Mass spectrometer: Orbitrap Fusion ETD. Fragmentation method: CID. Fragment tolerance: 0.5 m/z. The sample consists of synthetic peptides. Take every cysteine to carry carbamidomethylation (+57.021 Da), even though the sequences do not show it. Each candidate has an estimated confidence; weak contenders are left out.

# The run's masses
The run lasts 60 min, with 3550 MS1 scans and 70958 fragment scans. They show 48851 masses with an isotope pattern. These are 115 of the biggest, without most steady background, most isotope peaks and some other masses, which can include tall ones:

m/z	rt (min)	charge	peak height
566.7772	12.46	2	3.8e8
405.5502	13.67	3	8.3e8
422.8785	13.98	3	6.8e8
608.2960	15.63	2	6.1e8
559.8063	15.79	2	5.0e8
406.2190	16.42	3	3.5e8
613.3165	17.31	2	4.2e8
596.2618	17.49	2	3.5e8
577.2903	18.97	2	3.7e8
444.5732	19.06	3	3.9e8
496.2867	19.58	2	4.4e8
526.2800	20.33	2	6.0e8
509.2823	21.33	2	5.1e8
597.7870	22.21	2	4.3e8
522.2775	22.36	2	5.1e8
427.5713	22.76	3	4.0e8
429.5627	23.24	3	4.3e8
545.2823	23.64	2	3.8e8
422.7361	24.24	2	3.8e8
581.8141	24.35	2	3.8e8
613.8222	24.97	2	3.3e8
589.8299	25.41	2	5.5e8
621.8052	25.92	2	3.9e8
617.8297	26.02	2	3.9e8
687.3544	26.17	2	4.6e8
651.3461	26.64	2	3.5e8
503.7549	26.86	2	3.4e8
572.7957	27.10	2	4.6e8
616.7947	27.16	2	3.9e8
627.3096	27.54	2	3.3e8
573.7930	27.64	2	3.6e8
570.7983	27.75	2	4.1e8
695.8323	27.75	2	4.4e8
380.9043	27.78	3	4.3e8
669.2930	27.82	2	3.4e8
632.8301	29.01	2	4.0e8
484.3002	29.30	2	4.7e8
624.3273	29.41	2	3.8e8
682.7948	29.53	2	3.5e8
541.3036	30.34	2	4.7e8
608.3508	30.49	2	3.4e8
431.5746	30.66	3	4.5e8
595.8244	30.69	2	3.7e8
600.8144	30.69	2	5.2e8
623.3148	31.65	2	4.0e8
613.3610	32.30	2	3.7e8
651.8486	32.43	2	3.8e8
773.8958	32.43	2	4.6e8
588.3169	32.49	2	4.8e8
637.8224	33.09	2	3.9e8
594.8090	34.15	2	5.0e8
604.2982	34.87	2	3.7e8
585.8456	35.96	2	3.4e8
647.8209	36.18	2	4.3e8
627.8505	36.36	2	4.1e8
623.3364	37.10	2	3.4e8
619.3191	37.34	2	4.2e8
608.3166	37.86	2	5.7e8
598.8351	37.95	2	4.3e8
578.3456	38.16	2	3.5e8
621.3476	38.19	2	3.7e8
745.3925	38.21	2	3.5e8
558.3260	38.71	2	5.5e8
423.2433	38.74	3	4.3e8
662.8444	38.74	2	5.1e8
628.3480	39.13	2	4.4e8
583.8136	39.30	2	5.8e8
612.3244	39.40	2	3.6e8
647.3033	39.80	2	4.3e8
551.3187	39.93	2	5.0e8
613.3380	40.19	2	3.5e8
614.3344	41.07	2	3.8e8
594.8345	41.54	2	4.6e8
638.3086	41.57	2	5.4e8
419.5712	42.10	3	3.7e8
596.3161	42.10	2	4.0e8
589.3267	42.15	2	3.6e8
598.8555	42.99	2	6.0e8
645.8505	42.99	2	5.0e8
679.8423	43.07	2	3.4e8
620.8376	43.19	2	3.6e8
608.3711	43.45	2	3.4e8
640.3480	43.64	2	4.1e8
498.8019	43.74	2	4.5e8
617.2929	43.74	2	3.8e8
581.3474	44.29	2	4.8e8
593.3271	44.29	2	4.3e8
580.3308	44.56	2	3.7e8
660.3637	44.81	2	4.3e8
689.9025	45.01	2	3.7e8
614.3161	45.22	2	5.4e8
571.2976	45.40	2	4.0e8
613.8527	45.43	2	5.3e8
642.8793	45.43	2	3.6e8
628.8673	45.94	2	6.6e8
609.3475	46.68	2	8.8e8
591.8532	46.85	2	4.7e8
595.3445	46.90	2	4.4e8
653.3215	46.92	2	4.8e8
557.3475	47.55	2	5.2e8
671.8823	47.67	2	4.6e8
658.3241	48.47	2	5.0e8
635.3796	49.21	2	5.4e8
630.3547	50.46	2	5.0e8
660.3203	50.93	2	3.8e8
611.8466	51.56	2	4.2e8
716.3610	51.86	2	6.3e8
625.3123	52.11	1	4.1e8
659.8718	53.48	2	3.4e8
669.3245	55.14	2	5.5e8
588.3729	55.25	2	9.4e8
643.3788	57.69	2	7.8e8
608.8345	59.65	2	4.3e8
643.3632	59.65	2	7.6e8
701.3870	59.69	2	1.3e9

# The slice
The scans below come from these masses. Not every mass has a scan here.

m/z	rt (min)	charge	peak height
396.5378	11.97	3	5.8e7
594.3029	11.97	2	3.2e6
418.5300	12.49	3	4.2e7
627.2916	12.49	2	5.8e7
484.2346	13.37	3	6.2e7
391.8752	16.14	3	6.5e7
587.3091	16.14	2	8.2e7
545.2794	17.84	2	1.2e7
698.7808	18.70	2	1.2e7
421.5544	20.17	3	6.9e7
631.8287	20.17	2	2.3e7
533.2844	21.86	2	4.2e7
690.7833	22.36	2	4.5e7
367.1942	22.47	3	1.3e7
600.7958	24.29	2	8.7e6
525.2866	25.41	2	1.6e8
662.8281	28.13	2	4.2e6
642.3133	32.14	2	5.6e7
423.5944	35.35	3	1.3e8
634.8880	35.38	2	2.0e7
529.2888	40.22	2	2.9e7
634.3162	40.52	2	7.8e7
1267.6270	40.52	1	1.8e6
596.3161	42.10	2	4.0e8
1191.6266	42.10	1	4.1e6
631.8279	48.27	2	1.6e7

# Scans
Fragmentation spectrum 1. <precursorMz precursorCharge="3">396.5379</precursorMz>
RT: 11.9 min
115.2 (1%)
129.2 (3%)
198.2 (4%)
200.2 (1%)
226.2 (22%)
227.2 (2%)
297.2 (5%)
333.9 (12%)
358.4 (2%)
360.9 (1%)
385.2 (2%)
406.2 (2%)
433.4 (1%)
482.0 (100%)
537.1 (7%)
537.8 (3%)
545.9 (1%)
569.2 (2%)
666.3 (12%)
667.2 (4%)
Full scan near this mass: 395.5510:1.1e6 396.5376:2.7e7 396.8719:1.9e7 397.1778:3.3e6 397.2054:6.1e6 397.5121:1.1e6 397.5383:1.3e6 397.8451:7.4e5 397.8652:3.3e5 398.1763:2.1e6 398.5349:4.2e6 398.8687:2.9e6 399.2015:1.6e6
Putative IDs:
#1 PQPAKPYACR (prob. 99%)
Ions assigned: a2 198.2, b2 226.2, y5++ 333.9, y3 406.2, y8++ 482.0, y5 666.3, y5 M+1 667.2

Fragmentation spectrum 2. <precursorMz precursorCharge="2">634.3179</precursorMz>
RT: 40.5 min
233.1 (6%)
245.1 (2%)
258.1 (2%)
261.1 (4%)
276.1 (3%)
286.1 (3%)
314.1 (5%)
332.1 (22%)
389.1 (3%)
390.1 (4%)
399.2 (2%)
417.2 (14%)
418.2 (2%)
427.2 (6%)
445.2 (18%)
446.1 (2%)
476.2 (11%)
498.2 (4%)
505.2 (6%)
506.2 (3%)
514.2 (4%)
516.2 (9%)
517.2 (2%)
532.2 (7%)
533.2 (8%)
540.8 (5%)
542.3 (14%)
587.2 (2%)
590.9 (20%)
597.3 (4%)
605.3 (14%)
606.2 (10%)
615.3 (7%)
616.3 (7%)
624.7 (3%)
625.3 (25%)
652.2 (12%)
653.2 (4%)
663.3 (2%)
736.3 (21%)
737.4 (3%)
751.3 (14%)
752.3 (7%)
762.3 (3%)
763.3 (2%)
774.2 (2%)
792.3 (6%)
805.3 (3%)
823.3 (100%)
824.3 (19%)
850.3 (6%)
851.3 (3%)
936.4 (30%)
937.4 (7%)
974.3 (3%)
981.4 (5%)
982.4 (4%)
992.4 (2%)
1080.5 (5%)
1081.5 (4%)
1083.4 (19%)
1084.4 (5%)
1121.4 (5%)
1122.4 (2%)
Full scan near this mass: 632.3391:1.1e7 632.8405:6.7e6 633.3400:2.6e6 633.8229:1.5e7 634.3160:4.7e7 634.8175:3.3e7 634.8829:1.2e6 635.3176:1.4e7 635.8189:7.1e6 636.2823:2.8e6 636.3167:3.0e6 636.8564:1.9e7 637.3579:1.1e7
Putative IDs:
#1 SPFLSMESIEK (prob. 99%)
Ions assigned: y2-H2O 258.1, y2 276.1, b3-H2O 314.1, b3 332.1, y3 389.1, a4 417.2, b4-H2O 427.2, b4 445.2, b4 M+1 446.1, y4 476.2, b5-H2O 514.2, b5 532.2, y9-H2O++ 533.2, y9++ 542.3, y5-H2O 587.2, y10++ 590.9, y5 605.3, p-H2O++ 625.3, b6 663.3, y6 736.3, y6 M+1 737.4, b7-H2O 774.2, b7 792.3, y7-H2O 805.3, y7 823.3, y7 M+1 824.3, y8 936.4, y8 M+1 937.4, b9-H2O 974.3, b9 992.4, y9 1083.4, y9 M+1 1084.4, b10 1121.4, b10 M+1 1122.4

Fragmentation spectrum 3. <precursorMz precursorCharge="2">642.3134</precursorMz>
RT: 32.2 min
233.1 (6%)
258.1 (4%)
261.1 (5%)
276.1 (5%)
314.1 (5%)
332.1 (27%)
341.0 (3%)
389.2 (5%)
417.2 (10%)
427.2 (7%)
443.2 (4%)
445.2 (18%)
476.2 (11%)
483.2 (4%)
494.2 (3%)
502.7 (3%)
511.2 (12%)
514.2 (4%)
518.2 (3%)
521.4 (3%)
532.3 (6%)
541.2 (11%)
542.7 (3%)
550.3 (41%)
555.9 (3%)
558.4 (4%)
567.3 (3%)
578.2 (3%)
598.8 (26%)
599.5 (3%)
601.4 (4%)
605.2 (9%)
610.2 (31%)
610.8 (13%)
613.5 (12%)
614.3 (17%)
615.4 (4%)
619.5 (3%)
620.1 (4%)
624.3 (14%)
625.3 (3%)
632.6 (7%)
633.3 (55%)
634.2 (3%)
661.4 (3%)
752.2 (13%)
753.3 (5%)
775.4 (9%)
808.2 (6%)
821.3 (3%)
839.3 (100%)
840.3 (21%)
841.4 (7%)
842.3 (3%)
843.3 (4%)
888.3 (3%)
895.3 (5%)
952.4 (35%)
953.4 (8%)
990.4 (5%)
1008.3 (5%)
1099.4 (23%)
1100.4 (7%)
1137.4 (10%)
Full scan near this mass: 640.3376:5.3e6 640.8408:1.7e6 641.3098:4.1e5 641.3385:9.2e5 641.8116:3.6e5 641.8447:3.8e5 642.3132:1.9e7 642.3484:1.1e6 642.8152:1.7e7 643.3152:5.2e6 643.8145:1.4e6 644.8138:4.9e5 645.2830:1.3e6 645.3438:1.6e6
Against scan 2, the neutral mass is about 15.99 Da heavier. The peaks in common include that scan's b3, b4, b5, y2, y3, y4 and y5. Shifted by that mass: that scan's b7 to 808.2, b9 to 1008.3, b10 to 1137.4, y6 to 752.2, y7 to 839.3.
Putative IDs:
#1 SPFLSM[+15.9949]ESIEK (prob. 99%)
Ions assigned: y2-H2O 258.1, y2 276.1, b3-H2O 314.1, b3 332.1, y3 389.2, a4 417.2, b4-H2O 427.2, b4 445.2, y4 476.2, b5-H2O 514.2, b5 532.3, y9-H2O++ 541.2, y9++ 550.3, y10++ 598.8, y5 605.2, p-H2O++ 633.3, y6 752.2, y6 M+1 753.3, b7 808.2, y7-H2O 821.3, y7 839.3, y7 M+1 840.3, b8 895.3, y8 952.4, y8 M+1 953.4, b9-H2O 990.4, b9 1008.3, y9 1099.4, y9 M+1 1100.4, b10 1137.4

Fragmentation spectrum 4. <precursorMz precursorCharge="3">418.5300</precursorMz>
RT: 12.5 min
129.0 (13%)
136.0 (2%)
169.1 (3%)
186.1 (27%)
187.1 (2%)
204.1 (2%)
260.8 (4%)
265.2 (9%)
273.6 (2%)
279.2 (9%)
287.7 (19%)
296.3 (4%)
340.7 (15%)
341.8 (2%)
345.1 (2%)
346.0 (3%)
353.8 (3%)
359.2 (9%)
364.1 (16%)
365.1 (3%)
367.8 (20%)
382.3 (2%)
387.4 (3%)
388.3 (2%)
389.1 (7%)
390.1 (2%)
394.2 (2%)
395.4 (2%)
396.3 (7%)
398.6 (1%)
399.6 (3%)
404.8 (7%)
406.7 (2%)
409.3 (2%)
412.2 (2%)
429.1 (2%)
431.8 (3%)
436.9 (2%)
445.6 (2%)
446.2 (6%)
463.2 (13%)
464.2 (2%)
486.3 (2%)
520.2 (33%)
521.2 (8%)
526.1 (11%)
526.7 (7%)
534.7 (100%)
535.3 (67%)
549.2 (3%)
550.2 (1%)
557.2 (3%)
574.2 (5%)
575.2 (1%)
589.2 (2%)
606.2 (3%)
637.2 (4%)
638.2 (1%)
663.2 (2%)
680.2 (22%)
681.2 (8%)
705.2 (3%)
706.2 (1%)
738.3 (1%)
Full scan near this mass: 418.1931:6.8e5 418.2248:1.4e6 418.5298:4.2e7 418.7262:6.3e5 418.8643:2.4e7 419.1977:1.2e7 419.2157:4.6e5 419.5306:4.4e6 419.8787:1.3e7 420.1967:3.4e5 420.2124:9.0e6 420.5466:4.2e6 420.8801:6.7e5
Putative IDs:
#1 GKPYQCGVCGK (prob. 99%)
Ions assigned: y1-H2O 129.0, b2-NH3 169.1, b2 186.1, y5++ 260.8, b3-H2O 265.2, b5++ 287.7, y6++ 340.7, y3 364.1, y3 M+1 365.1, b6++ 367.8, y7++ 404.8, b8++ 445.6, y4 463.2, y4 M+1 464.2, y8++ 486.3, y5 520.2, y5 M+1 521.2, b9++ or y9-NH3++ 526.1, y9++ 534.7, b5-NH3 557.2, b5 574.2, b5 M+1 575.2, y6-NH3 663.2, y6 680.2, y6 M+1 681.2

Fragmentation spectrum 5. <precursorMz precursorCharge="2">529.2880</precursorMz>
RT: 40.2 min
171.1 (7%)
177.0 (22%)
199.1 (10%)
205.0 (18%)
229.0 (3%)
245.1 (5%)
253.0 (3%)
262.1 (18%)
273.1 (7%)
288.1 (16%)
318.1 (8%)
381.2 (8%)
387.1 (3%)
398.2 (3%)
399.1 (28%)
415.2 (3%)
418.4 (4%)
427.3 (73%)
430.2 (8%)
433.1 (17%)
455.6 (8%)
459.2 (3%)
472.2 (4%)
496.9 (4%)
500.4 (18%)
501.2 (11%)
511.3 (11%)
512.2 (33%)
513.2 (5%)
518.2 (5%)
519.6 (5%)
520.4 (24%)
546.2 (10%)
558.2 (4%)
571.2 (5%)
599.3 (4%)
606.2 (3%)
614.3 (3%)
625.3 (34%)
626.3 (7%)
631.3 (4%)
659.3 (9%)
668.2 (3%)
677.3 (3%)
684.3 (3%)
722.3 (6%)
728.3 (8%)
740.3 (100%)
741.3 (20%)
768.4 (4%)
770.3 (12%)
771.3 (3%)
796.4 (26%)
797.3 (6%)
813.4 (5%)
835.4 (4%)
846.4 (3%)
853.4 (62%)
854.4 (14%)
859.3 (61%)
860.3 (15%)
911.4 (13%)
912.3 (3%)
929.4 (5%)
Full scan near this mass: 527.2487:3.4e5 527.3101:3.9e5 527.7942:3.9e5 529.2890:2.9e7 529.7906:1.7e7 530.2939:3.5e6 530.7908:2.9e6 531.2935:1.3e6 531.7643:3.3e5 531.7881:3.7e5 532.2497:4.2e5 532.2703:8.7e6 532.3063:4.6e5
Putative IDs:
#1 GFIDLLHDK (prob. 99%)
Ions assigned: a2 177.0, b2 205.0, y2-NH3 245.1, y2 262.1, b3 318.1, y3-H2O 381.2, y3 399.1, y7++ 427.3, b4 433.1, y4 512.2, y4 M+1 513.2, a5 518.2, p-H2O++ 520.4, b5 546.2, y5 625.3, y5 M+1 626.3, a6 631.3, b6 659.3, y6-H2O 722.3, y6 740.3, y6 M+1 741.3, a7 768.4, b7 796.4, b7 M+1 797.3, y7-H2O 835.4, y7 853.4, y7 M+1 854.4, b8 911.4, b8 M+1 912.3

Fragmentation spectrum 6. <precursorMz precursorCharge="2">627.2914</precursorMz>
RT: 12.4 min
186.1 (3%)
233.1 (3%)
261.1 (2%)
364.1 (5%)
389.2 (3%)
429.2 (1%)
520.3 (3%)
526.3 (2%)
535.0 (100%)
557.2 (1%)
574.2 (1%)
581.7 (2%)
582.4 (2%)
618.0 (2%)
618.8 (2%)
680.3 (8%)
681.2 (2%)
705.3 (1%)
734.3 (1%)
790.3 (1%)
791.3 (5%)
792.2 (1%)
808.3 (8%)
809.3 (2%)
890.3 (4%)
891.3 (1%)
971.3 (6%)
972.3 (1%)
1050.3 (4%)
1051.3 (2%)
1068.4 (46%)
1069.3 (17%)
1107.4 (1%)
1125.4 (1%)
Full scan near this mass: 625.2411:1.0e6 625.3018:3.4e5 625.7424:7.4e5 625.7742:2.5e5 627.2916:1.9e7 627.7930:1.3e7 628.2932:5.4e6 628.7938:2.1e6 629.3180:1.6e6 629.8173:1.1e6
The same neutral mass as scan 4, at another charge and at about the same time. Recurring here: that scan's b5, y3, y5, y5++, y6 and y9++.
Putative IDs:
#1 GKPYQCGVCGK (prob. 99%)
Ions assigned: y5++ 261.1, y3 364.1, b4-NH3 429.2, y5 520.3, y9++ 535.0, b5-NH3 557.2, b5 574.2, y6 680.3, y6 M+1 681.2, b6 734.3, y7 808.3, y7 M+1 809.3, b8 890.3, b8 M+1 891.3, y8 971.3, y8 M+1 972.3, b9 1050.3, y9 1068.4, y9 M+1 1069.3, b10 1107.4

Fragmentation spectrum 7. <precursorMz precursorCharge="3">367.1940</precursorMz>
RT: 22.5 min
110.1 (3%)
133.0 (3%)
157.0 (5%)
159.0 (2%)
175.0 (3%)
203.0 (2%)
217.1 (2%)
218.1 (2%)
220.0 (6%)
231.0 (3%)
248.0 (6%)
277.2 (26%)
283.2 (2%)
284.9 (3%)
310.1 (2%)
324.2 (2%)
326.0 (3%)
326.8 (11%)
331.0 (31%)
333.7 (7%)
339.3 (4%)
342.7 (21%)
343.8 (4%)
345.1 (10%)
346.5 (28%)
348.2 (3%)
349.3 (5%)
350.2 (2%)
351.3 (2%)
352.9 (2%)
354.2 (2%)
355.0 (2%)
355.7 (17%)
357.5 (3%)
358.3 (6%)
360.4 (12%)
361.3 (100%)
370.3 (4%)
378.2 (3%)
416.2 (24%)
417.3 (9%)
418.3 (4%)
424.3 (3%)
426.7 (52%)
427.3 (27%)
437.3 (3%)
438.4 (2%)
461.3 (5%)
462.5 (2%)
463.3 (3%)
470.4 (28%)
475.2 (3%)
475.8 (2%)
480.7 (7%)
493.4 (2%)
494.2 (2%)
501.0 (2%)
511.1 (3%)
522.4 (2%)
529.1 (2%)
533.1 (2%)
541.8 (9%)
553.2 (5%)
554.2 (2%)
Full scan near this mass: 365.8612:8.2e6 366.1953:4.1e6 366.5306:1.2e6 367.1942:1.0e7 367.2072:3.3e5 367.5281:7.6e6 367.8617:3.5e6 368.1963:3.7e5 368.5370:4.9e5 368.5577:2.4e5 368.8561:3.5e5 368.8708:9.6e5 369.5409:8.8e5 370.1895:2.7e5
Putative IDs:
#1 CSLSVHAGIR (prob. 99%)
Ions assigned: imm(H) 110.1, y1-H2O 157.0, y1 175.0, a2 220.0, b2 248.0, y5++ 277.2, y6++ 326.8, b6++ 342.7, y3 345.1, p-H2O+++ 361.3, y4 416.2, y4 M+1 417.3, y8++ 426.7, y9++ 470.4, y5 553.2, y5 M+1 554.2

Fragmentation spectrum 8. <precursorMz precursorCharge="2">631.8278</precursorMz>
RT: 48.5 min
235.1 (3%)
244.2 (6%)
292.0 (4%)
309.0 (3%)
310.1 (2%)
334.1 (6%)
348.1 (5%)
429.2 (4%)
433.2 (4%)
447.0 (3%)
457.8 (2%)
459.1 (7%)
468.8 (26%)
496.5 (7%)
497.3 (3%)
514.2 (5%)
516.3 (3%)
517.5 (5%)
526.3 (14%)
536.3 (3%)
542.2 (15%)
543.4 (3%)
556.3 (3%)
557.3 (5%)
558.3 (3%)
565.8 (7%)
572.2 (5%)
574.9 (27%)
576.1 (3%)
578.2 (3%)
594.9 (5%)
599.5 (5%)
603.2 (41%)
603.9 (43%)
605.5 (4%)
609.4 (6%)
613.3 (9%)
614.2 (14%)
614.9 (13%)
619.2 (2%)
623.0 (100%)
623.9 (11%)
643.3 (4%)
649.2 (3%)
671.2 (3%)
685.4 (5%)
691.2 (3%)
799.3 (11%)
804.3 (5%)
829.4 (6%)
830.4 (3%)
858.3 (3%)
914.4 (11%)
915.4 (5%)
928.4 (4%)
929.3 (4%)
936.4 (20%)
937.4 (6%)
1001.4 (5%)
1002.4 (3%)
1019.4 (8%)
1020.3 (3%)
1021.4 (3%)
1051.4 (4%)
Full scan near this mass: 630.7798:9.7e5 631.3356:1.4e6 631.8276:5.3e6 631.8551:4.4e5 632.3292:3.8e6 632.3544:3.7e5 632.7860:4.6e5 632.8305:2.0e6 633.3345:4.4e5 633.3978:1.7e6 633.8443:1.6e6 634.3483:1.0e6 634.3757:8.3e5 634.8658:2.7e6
Putative IDs:
#1 NPDHNLLSQPK (prob. 99%)
Ions assigned: y2 244.2, b3-H2O 309.0, b4-NH3 447.0, y4 459.1, y8++ 468.8, y9++ 526.3, y5 572.2, y10++ 574.9, b5 578.2, p-H2O++ 623.0, y6 685.4, b6 691.2, y7 799.3, b7 804.3, y8 936.4, y8 M+1 937.4, b9-H2O 1001.4, b9 1019.4, b9 M+1 1020.3, y9 1051.4

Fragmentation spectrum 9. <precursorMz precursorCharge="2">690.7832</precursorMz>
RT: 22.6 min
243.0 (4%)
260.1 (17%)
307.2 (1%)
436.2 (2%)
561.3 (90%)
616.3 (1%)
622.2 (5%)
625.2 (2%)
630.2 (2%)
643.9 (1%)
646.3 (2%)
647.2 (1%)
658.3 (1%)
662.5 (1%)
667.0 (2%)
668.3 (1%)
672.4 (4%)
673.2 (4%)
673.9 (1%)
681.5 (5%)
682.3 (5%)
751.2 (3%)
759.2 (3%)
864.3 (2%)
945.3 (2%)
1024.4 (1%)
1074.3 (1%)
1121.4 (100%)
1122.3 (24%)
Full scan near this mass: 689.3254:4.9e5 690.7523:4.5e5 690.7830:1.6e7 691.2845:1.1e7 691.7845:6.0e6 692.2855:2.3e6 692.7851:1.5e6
Putative IDs:
#1 MQPCLEGEECK (prob. 99%)
Ions assigned: b2-NH3 243.0, b2 260.1, y9++ 561.3, y5 622.2, b5 630.2, y6 751.2, b6 759.2, y7 864.3, b8 945.3, y9 1121.4, y9 M+1 1122.3

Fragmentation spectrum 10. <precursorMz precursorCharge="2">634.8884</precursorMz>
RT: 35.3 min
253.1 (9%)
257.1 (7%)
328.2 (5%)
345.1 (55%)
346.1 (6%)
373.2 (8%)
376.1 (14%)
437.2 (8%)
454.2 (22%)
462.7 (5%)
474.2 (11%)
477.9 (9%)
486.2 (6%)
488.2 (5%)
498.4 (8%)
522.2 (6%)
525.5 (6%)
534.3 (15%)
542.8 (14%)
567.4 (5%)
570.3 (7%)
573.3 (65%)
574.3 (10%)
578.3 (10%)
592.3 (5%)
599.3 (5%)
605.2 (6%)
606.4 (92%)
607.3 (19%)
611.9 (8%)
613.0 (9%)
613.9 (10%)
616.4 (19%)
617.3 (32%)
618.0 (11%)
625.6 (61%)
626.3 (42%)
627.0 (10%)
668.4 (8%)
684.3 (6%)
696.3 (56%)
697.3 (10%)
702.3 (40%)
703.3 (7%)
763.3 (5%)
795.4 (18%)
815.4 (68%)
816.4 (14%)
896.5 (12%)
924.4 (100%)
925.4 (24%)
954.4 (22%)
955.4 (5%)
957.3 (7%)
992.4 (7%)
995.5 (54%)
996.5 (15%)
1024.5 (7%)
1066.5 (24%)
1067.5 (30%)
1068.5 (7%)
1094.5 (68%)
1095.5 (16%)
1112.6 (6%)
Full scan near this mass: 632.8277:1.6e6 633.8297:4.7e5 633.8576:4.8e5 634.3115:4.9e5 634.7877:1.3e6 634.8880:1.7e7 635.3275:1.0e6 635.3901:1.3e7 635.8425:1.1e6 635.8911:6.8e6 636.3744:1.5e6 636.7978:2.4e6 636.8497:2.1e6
Putative IDs:
#1 AILRIEVEAVR (prob. 99%)
Ions assigned: y2-NH3 257.1, y3-NH3 328.2, y3 345.1, b4-NH3 437.2, b4 454.2, b8++ 462.7, y4 474.2, y8++ 486.2, y9++ 542.8, b5 567.4, y5 573.3, y5 M+1 574.3, y10++ 599.3, p-H2O++ 625.6, a6 668.4, y6-H2O 684.3, b6 696.3, b6 M+1 697.3, y6 702.3, y6 M+1 703.3, b7 795.4, y7 815.4, y7 M+1 816.4, a8 896.5, b8 924.4, b8 M+1 925.4, y8-NH3 954.4, y8-NH3 M+1 955.4, b9 995.5, b9 M+1 996.5, y9-H2O 1066.5, y9-NH3 1067.5, y9-NH3 M+1 1068.5, b10 1094.5, b10 M+1 1095.5

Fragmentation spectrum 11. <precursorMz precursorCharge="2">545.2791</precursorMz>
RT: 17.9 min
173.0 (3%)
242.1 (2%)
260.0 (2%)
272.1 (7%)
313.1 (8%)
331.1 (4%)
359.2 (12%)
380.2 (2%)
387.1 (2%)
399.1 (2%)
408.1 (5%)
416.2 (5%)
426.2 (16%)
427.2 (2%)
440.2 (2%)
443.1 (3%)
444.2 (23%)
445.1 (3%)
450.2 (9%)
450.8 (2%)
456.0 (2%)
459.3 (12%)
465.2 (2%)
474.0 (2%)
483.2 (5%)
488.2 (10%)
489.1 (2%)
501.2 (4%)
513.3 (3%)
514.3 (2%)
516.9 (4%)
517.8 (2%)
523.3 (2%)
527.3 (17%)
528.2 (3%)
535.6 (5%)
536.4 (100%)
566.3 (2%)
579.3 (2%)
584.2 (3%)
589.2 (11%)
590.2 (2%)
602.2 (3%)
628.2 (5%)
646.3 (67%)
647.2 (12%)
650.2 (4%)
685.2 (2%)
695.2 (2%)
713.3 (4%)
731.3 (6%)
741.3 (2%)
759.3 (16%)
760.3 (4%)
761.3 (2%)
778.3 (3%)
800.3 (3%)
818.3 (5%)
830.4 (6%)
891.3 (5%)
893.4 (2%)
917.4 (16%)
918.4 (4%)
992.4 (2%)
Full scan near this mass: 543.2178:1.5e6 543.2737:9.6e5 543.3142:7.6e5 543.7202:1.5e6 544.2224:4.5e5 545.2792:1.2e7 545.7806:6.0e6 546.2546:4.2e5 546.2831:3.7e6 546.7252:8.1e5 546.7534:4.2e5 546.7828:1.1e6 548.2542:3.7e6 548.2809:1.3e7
Putative IDs:
#1 TASALGTESPR (prob. 99%)
Ions assigned: b2 173.0, b3-H2O 242.1, b3 260.0, y2 272.1, b4-H2O 313.1, b4 331.1, y3 359.2, y7++ 380.2, b5-H2O 426.2, b5-H2O M+1 427.2, b5 444.2, b5 M+1 445.1, y9-H2O++ 450.2, y9++ 459.3, b6-H2O 483.2, y4 488.2, y4 M+1 489.1, b6 501.2, p-H2O++ 536.4, b7-H2O 584.2, y5 589.2, y5 M+1 590.2, b7 602.2, y6-H2O 628.2, y6 646.3, y6 M+1 647.2, b8-H2O 713.3, b8 731.3, y7-H2O 741.3, y7 759.3, y7 M+1 760.3, b9-H2O 800.3, b9 818.3, y8 830.4, y9 917.4, y9 M+1 918.4

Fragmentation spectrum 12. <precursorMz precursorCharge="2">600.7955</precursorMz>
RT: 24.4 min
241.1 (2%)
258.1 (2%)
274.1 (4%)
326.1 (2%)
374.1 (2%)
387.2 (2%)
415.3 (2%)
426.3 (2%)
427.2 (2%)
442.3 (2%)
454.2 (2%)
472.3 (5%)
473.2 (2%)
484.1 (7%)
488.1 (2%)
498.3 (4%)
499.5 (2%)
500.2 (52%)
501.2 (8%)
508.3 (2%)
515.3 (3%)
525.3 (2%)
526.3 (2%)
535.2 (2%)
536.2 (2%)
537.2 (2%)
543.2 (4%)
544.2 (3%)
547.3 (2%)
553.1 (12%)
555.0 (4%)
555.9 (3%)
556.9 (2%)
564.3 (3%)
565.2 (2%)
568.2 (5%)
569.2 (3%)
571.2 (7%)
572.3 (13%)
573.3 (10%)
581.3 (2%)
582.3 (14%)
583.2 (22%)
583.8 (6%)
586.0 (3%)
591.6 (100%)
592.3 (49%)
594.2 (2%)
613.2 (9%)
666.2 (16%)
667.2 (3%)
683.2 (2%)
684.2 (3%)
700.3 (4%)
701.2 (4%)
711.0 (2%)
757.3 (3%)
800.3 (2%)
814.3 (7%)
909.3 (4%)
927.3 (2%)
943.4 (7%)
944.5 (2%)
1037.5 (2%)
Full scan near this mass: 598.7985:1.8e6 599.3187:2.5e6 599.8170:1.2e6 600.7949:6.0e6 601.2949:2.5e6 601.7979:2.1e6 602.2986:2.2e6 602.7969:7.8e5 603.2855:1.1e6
Putative IDs:
#1 QEEGGSLPEVR (prob. 99%)
Ions assigned: b2 258.1, y2 274.1, y9++ 472.3, b5-NH3 484.1, y4 500.2, b6-NH3 571.2, p-H2O++ 591.6, y5 613.2, b7-H2O 683.2, b7-NH3 684.2, y6 700.3, b7 701.2, y7 757.3, y8 814.3, b9-H2O 909.3, b9 927.3, y9 943.4, y9 M+1 944.5

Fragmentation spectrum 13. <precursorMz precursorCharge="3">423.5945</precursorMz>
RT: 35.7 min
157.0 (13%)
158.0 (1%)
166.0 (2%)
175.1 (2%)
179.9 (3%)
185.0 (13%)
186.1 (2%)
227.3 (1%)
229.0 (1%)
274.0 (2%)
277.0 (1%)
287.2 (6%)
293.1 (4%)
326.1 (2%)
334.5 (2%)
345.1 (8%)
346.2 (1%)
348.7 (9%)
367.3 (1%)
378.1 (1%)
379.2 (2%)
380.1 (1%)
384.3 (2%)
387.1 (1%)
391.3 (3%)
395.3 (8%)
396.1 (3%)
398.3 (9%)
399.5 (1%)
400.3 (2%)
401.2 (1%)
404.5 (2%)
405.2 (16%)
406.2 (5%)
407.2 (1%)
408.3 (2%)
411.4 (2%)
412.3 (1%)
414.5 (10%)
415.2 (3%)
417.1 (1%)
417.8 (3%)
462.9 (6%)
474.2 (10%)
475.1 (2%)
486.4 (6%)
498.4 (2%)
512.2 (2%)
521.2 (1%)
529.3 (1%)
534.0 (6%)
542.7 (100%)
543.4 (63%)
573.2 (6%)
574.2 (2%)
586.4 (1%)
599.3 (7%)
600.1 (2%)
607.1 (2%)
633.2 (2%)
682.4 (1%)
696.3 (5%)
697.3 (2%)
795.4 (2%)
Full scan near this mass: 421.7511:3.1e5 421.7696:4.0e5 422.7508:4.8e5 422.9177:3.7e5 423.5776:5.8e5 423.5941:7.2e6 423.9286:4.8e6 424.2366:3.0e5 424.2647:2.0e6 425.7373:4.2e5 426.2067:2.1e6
The same neutral mass as scan 10, in a different charge state and at about the same time. The peaks in common include that scan's b6, b8++, y3, y4, y5, y8++, y9++ and y10++.
Putative IDs:
#1 AILRIEVEAVR (prob. 99%)
Ions assigned: a2 or y1-H2O 157.0, b2 185.0, y5++ 287.2, y3 345.1, b6++ 348.7, b7++ 398.3, b8++ 462.9, y4 474.2, y4 M+1 475.1, y8++ 486.4, y9++ 542.7, y5 573.2, y5 M+1 574.2, y10++ 599.3, b6 696.3, b6 M+1 697.3

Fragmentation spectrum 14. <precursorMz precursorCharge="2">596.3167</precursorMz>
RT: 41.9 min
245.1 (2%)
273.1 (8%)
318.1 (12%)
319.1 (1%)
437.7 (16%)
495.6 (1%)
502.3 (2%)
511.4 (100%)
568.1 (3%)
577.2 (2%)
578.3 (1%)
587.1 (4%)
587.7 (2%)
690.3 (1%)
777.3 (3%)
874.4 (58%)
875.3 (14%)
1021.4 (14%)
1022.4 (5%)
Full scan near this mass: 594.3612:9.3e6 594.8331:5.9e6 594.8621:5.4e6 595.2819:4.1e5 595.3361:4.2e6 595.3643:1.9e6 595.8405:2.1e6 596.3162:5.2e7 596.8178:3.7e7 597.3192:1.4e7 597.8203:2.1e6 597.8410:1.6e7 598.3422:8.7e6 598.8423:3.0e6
Putative IDs:
#1 AVFPSLDDISK (prob. 99%)
Ions assigned: b3 318.1, y8++ 437.7, y9++ 511.4, y5 577.2, p-H2O++ 587.1, y6 690.3, y7 777.3, y8 874.4, y8 M+1 875.3, y9 1021.4, y9 M+1 1022.4

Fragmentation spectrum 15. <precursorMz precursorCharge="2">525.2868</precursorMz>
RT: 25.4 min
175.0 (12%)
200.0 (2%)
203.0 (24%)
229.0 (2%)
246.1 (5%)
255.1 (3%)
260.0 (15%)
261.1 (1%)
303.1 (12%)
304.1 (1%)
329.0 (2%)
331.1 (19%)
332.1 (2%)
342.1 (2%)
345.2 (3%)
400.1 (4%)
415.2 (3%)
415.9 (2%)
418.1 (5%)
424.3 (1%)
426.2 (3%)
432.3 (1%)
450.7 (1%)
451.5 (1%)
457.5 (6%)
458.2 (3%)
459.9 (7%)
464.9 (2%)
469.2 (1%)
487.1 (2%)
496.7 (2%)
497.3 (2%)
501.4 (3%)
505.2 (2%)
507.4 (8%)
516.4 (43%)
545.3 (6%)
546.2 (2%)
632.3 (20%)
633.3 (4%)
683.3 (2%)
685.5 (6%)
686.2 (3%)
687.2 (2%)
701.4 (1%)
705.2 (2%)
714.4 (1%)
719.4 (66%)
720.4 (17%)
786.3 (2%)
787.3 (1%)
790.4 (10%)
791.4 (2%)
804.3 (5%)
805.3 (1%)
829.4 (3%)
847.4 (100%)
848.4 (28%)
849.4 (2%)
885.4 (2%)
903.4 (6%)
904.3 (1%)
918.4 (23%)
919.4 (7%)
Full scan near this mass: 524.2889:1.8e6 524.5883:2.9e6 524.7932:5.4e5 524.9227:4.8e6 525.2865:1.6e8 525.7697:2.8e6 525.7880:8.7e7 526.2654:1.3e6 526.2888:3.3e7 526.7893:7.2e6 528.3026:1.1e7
Putative IDs:
#1 MAGASSSLVVK (prob. 99%)
Ions assigned: a2 175.0, b2 203.0, y2-NH3 229.0, y2 246.1, b3 260.0, a4 303.1, b4 331.1, y3 345.2, b5-H2O 400.1, b5 418.1, y4 458.2, y10++ 459.9, p-H2O++ 516.4, y5 545.3, y5 M+1 546.2, y6 632.3, y6 M+1 633.3, y7 719.4, y7 M+1 720.4, b9-H2O 786.3, b9-H2O M+1 787.3, y8 790.4, y8 M+1 791.4, b9 804.3, b9 M+1 805.3, y9-H2O 829.4, y9 847.4, y9 M+1 848.4, b10-H2O 885.4, b10 903.4, b10 M+1 904.3, y10 918.4, y10 M+1 919.4

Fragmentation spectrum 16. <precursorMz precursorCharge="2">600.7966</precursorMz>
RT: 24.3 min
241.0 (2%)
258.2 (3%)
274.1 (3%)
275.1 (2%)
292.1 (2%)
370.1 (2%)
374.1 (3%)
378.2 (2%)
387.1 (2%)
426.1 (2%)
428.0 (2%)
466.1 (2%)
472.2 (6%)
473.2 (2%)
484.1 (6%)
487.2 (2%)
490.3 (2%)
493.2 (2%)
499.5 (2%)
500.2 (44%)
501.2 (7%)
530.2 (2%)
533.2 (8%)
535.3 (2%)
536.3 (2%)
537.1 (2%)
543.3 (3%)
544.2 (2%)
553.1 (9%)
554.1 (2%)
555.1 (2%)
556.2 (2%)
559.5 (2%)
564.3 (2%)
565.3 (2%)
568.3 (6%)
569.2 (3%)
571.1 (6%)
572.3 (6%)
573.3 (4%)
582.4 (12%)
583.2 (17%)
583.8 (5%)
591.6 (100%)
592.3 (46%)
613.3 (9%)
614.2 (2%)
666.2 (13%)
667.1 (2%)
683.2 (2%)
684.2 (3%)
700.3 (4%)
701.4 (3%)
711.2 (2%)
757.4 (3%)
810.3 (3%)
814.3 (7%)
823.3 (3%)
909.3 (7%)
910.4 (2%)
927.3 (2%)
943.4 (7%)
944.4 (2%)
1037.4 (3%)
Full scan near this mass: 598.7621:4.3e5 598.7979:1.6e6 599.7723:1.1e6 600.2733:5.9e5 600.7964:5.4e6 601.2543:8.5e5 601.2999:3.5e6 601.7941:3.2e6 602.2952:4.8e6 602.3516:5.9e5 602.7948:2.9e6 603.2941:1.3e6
Same precursor as scan 12 and at about the same time. Recurring here: that scan's y2, y4, y5, y6, y7, y8, y9 and y9++.
Putative IDs:
#1 QEEGGSLPEVR (prob. 99%)
Ions assigned: b2 258.2, y2 274.1, b4-H2O 426.1, y9++ 472.2, b5-NH3 484.1, y4 500.2, b6-NH3 571.1, p-H2O++ 591.6, y5 613.3, y5 M+1 614.2, b7-NH3 684.2, y6 700.3, y7 757.4, y8 814.3, b9-H2O 909.3, b9 927.3, y9 943.4, y9 M+1 944.4

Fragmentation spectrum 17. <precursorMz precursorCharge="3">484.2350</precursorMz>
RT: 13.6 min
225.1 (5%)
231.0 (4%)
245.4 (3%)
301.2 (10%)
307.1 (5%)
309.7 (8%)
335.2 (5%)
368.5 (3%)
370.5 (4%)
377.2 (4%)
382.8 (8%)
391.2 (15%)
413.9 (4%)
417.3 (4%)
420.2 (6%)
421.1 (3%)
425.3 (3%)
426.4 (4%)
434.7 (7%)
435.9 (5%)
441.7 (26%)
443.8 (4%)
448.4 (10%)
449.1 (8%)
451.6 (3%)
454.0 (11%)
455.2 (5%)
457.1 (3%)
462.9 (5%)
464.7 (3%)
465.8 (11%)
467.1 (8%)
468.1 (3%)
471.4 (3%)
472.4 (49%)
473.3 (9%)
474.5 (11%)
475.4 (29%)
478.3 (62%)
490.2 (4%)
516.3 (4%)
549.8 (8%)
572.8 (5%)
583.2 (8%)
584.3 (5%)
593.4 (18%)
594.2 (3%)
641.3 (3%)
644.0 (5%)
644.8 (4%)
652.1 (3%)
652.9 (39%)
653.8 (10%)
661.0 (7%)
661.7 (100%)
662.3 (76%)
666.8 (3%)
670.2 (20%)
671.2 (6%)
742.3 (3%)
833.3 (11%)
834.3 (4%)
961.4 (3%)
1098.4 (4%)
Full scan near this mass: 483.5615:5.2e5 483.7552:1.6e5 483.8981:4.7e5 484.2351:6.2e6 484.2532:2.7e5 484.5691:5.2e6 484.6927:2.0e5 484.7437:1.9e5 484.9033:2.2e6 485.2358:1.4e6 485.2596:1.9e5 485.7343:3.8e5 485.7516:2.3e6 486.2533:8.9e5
Putative IDs:
#1 KHSHQYSYLCK (prob. 99%)
Ions assigned: y2 307.1, b5++ 309.7, b6++ 391.2, y6++ 417.3, y3 420.2, y3 M+1 421.1, b7++ 434.7, y10+++ 441.7, p-H2O+++ 478.3, b4 490.2, b8++ 516.3, y8++ 549.8, b9++ 572.8, y4 583.2, y9++ 593.4, b10++ 652.9, y10++ 661.7, y5 670.2, y5 M+1 671.2, y6 833.3, y6 M+1 834.3, y7 961.4, y8 1098.4

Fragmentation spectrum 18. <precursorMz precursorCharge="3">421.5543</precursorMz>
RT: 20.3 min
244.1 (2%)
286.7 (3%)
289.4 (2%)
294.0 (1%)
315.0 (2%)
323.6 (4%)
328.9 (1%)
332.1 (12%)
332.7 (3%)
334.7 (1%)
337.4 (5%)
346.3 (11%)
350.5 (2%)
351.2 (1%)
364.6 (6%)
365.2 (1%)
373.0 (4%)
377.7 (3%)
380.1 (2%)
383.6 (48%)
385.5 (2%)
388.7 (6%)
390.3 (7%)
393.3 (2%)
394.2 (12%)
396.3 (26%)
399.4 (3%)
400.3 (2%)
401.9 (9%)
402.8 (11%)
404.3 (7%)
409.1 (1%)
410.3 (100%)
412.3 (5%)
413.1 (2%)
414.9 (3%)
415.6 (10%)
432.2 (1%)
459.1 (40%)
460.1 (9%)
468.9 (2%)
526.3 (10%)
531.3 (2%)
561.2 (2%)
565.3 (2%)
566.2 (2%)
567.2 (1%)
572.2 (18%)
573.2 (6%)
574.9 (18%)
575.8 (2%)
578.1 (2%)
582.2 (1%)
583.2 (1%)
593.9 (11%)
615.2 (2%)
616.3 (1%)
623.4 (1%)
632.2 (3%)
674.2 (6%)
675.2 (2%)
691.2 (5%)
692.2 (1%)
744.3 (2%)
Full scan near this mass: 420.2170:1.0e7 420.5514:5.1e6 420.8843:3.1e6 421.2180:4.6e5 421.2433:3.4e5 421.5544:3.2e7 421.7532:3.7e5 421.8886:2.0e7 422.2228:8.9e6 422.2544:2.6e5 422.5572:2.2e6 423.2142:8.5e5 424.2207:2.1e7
Same neutral mass as scan 8, at another charge, but 28 min earlier. The peaks in common include that scan's b6, y4, y5, y9++ and y10++.
Putative IDs:
#1 NPDHNLLSQPK (prob. 99%)
Ions assigned: y5++ 286.7, b6++ 346.3, y10+++ 383.6, b7++ 402.8, p-H2O+++ 415.6, y4 459.1, y4 M+1 460.1, y9++ 526.3, y5 572.2, y5 M+1 573.2, y10++ 574.9, b6 691.2, b6 M+1 692.2

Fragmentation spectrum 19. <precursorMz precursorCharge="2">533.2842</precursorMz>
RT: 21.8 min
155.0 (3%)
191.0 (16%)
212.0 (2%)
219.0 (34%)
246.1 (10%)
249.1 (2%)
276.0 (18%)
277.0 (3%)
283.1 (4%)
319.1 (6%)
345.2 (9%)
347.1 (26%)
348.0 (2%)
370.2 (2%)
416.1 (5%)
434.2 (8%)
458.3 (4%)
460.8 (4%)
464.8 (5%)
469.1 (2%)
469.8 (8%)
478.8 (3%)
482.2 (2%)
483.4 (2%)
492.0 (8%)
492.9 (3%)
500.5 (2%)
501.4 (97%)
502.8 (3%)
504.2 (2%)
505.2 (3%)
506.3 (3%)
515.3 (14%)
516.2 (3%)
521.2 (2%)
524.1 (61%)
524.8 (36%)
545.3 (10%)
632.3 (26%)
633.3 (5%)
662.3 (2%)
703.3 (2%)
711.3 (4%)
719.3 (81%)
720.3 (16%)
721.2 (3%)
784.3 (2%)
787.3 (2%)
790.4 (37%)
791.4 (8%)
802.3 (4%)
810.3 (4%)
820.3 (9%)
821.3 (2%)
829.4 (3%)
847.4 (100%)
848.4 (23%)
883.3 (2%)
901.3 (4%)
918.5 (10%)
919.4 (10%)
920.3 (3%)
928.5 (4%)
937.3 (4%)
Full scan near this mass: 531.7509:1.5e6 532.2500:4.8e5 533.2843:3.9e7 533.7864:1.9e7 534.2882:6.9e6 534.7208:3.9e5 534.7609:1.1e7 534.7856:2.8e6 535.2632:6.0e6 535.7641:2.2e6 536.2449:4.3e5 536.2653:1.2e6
Against scan 15, this peptide measures about 15.99 Da heavier. Shared peaks include that scan's y3, y4, y5, y6, y7, y8, y9 and y10. Shifted by that mass: that scan's b2 to 219.0, b3 to 276.0, b4 to 347.1, b5 to 434.2, b9 to 820.3.
Putative IDs:
#1 M[+15.9949]AGASSSLVVK (prob. 99%)
Ions assigned: a2 191.0, b2 219.0, y2 246.1, b3 276.0, a4 319.1, y3 345.2, b4 347.1, b5-H2O 416.1, b5 434.2, y4 458.3, b6 521.2, p-H2O++ 524.1, y5 545.3, y6 632.3, y6 M+1 633.3, b8-H2O 703.3, y7 719.3, y7 M+1 720.3, b8 721.2, y8 790.4, y8 M+1 791.4, b9-H2O 802.3, b9 820.3, b9 M+1 821.3, y9-H2O 829.4, y9 847.4, y9 M+1 848.4, y10 918.5, b10 919.4, b10 M+1 920.3

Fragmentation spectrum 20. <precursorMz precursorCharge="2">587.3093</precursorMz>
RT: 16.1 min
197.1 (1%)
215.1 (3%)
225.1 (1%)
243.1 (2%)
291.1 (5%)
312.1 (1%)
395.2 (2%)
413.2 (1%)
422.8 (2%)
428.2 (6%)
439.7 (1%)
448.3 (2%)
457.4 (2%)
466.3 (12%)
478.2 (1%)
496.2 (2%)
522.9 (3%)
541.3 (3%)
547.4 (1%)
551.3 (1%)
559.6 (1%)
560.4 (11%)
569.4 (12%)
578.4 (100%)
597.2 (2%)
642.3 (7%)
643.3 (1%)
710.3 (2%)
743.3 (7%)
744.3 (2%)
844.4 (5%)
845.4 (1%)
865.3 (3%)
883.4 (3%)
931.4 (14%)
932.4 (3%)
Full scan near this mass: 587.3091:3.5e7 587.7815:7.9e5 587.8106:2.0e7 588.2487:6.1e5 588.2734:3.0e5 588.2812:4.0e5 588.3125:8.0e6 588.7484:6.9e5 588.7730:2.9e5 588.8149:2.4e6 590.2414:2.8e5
Putative IDs:
#1 ELSTTTIHGSK (prob. 99%)
Ions assigned: a2 215.1, y3 291.1, y4 428.2, y9++ 466.3, y10++ 522.9, y5 541.3, p-H2O++ 578.4, y6 642.3, y6 M+1 643.3, y7 743.3, y7 M+1 744.3, y8 844.4, y8 M+1 845.4, b8-H2O 865.3, b8 883.4, y9 931.4, y9 M+1 932.4

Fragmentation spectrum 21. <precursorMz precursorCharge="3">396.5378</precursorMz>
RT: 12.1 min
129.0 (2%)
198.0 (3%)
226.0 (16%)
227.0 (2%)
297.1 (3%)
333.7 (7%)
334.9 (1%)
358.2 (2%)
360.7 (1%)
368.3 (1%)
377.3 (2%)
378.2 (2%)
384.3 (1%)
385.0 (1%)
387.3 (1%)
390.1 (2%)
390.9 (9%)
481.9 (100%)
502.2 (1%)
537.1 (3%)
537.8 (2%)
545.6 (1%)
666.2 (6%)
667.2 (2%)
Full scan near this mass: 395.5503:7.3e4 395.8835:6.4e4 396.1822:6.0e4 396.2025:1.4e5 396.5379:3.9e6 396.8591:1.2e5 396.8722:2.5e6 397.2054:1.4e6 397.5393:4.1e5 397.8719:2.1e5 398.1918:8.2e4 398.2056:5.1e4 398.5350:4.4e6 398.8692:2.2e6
Same precursor as scan 1 and at about the same time. Recurring here: that scan's b2, y5, y5++ and y8++.
Putative IDs:
#1 PQPAKPYACR (prob. 85%)
#2 none of these (prob. 15%)
Ions assigned: a2 198.0, b2 226.0, y5++ 333.7, p-H2O+++ 390.9, y8++ 481.9, y5 666.2, y5 M+1 667.2

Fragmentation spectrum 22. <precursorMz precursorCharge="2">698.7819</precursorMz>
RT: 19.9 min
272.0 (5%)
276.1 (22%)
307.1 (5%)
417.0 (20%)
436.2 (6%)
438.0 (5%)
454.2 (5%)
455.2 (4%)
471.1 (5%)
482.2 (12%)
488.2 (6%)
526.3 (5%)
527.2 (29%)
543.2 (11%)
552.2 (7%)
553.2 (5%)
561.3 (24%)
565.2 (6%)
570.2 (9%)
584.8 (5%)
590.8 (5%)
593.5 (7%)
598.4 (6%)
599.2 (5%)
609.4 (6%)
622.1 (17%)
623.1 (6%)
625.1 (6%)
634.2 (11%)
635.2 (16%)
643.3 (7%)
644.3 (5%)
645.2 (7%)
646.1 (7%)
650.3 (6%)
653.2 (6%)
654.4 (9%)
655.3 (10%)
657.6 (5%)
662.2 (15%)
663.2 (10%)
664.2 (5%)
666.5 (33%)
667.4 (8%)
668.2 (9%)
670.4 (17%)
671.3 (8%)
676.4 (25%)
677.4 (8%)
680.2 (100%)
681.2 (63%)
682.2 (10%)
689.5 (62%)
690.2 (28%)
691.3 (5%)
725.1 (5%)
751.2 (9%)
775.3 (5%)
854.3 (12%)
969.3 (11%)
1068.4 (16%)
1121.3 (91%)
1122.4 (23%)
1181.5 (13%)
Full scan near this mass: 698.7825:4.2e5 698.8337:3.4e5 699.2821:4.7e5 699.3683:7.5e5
Against scan 9, this peptide measures about 16.00 Da heavier. The peaks in common include scan 9's y5, y6, y9 and y9++. Moved by the same mass: scan 9's b2 to 276.1, b5 to 646.1, b6 to 775.3.
Putative IDs:
#1 M[+15.9949]QPCLEGEECK (prob. 99%)
Ions assigned: b2 276.1, y2 307.1, y3 436.2, y9++ 561.3, y4 565.2, y5 622.1, y5 M+1 623.1, b5 646.1, p-H2O++ 689.5, y6 751.2, b6 775.3, y9 1121.3, y9 M+1 1122.4

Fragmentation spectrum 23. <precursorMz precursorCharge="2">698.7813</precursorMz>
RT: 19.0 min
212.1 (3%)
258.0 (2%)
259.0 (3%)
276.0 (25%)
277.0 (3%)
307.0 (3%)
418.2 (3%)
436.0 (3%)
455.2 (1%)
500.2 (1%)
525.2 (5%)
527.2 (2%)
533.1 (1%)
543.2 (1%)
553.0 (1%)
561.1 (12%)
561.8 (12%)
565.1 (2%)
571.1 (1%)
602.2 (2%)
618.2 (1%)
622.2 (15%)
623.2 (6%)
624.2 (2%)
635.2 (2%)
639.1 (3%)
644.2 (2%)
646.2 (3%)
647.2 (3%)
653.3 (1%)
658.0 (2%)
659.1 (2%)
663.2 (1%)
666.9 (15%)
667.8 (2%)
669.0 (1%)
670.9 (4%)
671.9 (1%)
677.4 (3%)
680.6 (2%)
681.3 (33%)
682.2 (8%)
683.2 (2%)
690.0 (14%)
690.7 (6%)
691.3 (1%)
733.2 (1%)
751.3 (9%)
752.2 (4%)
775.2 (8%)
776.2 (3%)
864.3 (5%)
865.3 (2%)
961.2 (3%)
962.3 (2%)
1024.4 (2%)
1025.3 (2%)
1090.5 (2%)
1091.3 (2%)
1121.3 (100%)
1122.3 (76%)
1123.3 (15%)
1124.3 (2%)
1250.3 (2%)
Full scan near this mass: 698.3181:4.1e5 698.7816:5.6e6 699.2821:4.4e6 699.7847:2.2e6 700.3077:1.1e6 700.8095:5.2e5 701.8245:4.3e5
Same precursor as scan 22. The peaks in common include scan 22's b6, y2, y3, y4, y5, y6, y9 and y9++.
Putative IDs:
#1 M[+15.9949]QPCLEGEECK (prob. 99%)
Ions assigned: b2-NH3 259.0, b2 276.0, y2 307.0, y3-H2O 418.2, y3 436.0, y9++ 561.1, y4 565.1, y5 622.2, y5 M+1 623.2, b5 646.2, p-H2O++ 690.0, y6 751.3, y6 M+1 752.2, b6 775.2, b6 M+1 776.2, y7 864.3, y7 M+1 865.3, b8 961.2, b8 M+1 962.3, y8 1024.4, b9 1090.5, b9 M+1 1091.3, y9 1121.3, y9 M+1 1122.3, b10 1250.3

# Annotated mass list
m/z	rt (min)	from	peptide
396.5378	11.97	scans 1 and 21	PQPAKPYACR
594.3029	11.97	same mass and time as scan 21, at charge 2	PQPAKPYACR
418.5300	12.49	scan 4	GKPYQCGVCGK
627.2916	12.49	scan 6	GKPYQCGVCGK
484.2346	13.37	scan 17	KHSHQYSYLCK
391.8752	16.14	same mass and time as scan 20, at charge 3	ELSTTTIHGSK
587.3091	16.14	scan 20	ELSTTTIHGSK
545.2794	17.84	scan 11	TASALGTESPR
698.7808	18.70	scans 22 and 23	M[+15.9949]QPCLEGEECK
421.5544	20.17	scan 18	NPDHNLLSQPK
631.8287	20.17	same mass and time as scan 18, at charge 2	NPDHNLLSQPK
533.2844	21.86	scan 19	M[+15.9949]AGASSSLVVK
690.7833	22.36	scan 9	MQPCLEGEECK
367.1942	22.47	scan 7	CSLSVHAGIR
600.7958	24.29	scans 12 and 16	QEEGGSLPEVR
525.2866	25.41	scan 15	MAGASSSLVVK
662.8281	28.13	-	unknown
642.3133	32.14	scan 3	SPFLSM[+15.9949]ESIEK
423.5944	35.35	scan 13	AILRIEVEAVR
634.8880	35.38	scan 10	AILRIEVEAVR
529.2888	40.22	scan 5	GFIDLLHDK
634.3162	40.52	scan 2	SPFLSMESIEK
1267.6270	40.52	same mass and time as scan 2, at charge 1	SPFLSMESIEK
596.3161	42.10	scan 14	AVFPSLDDISK
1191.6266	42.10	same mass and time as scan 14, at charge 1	AVFPSLDDISK
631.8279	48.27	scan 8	NPDHNLLSQPK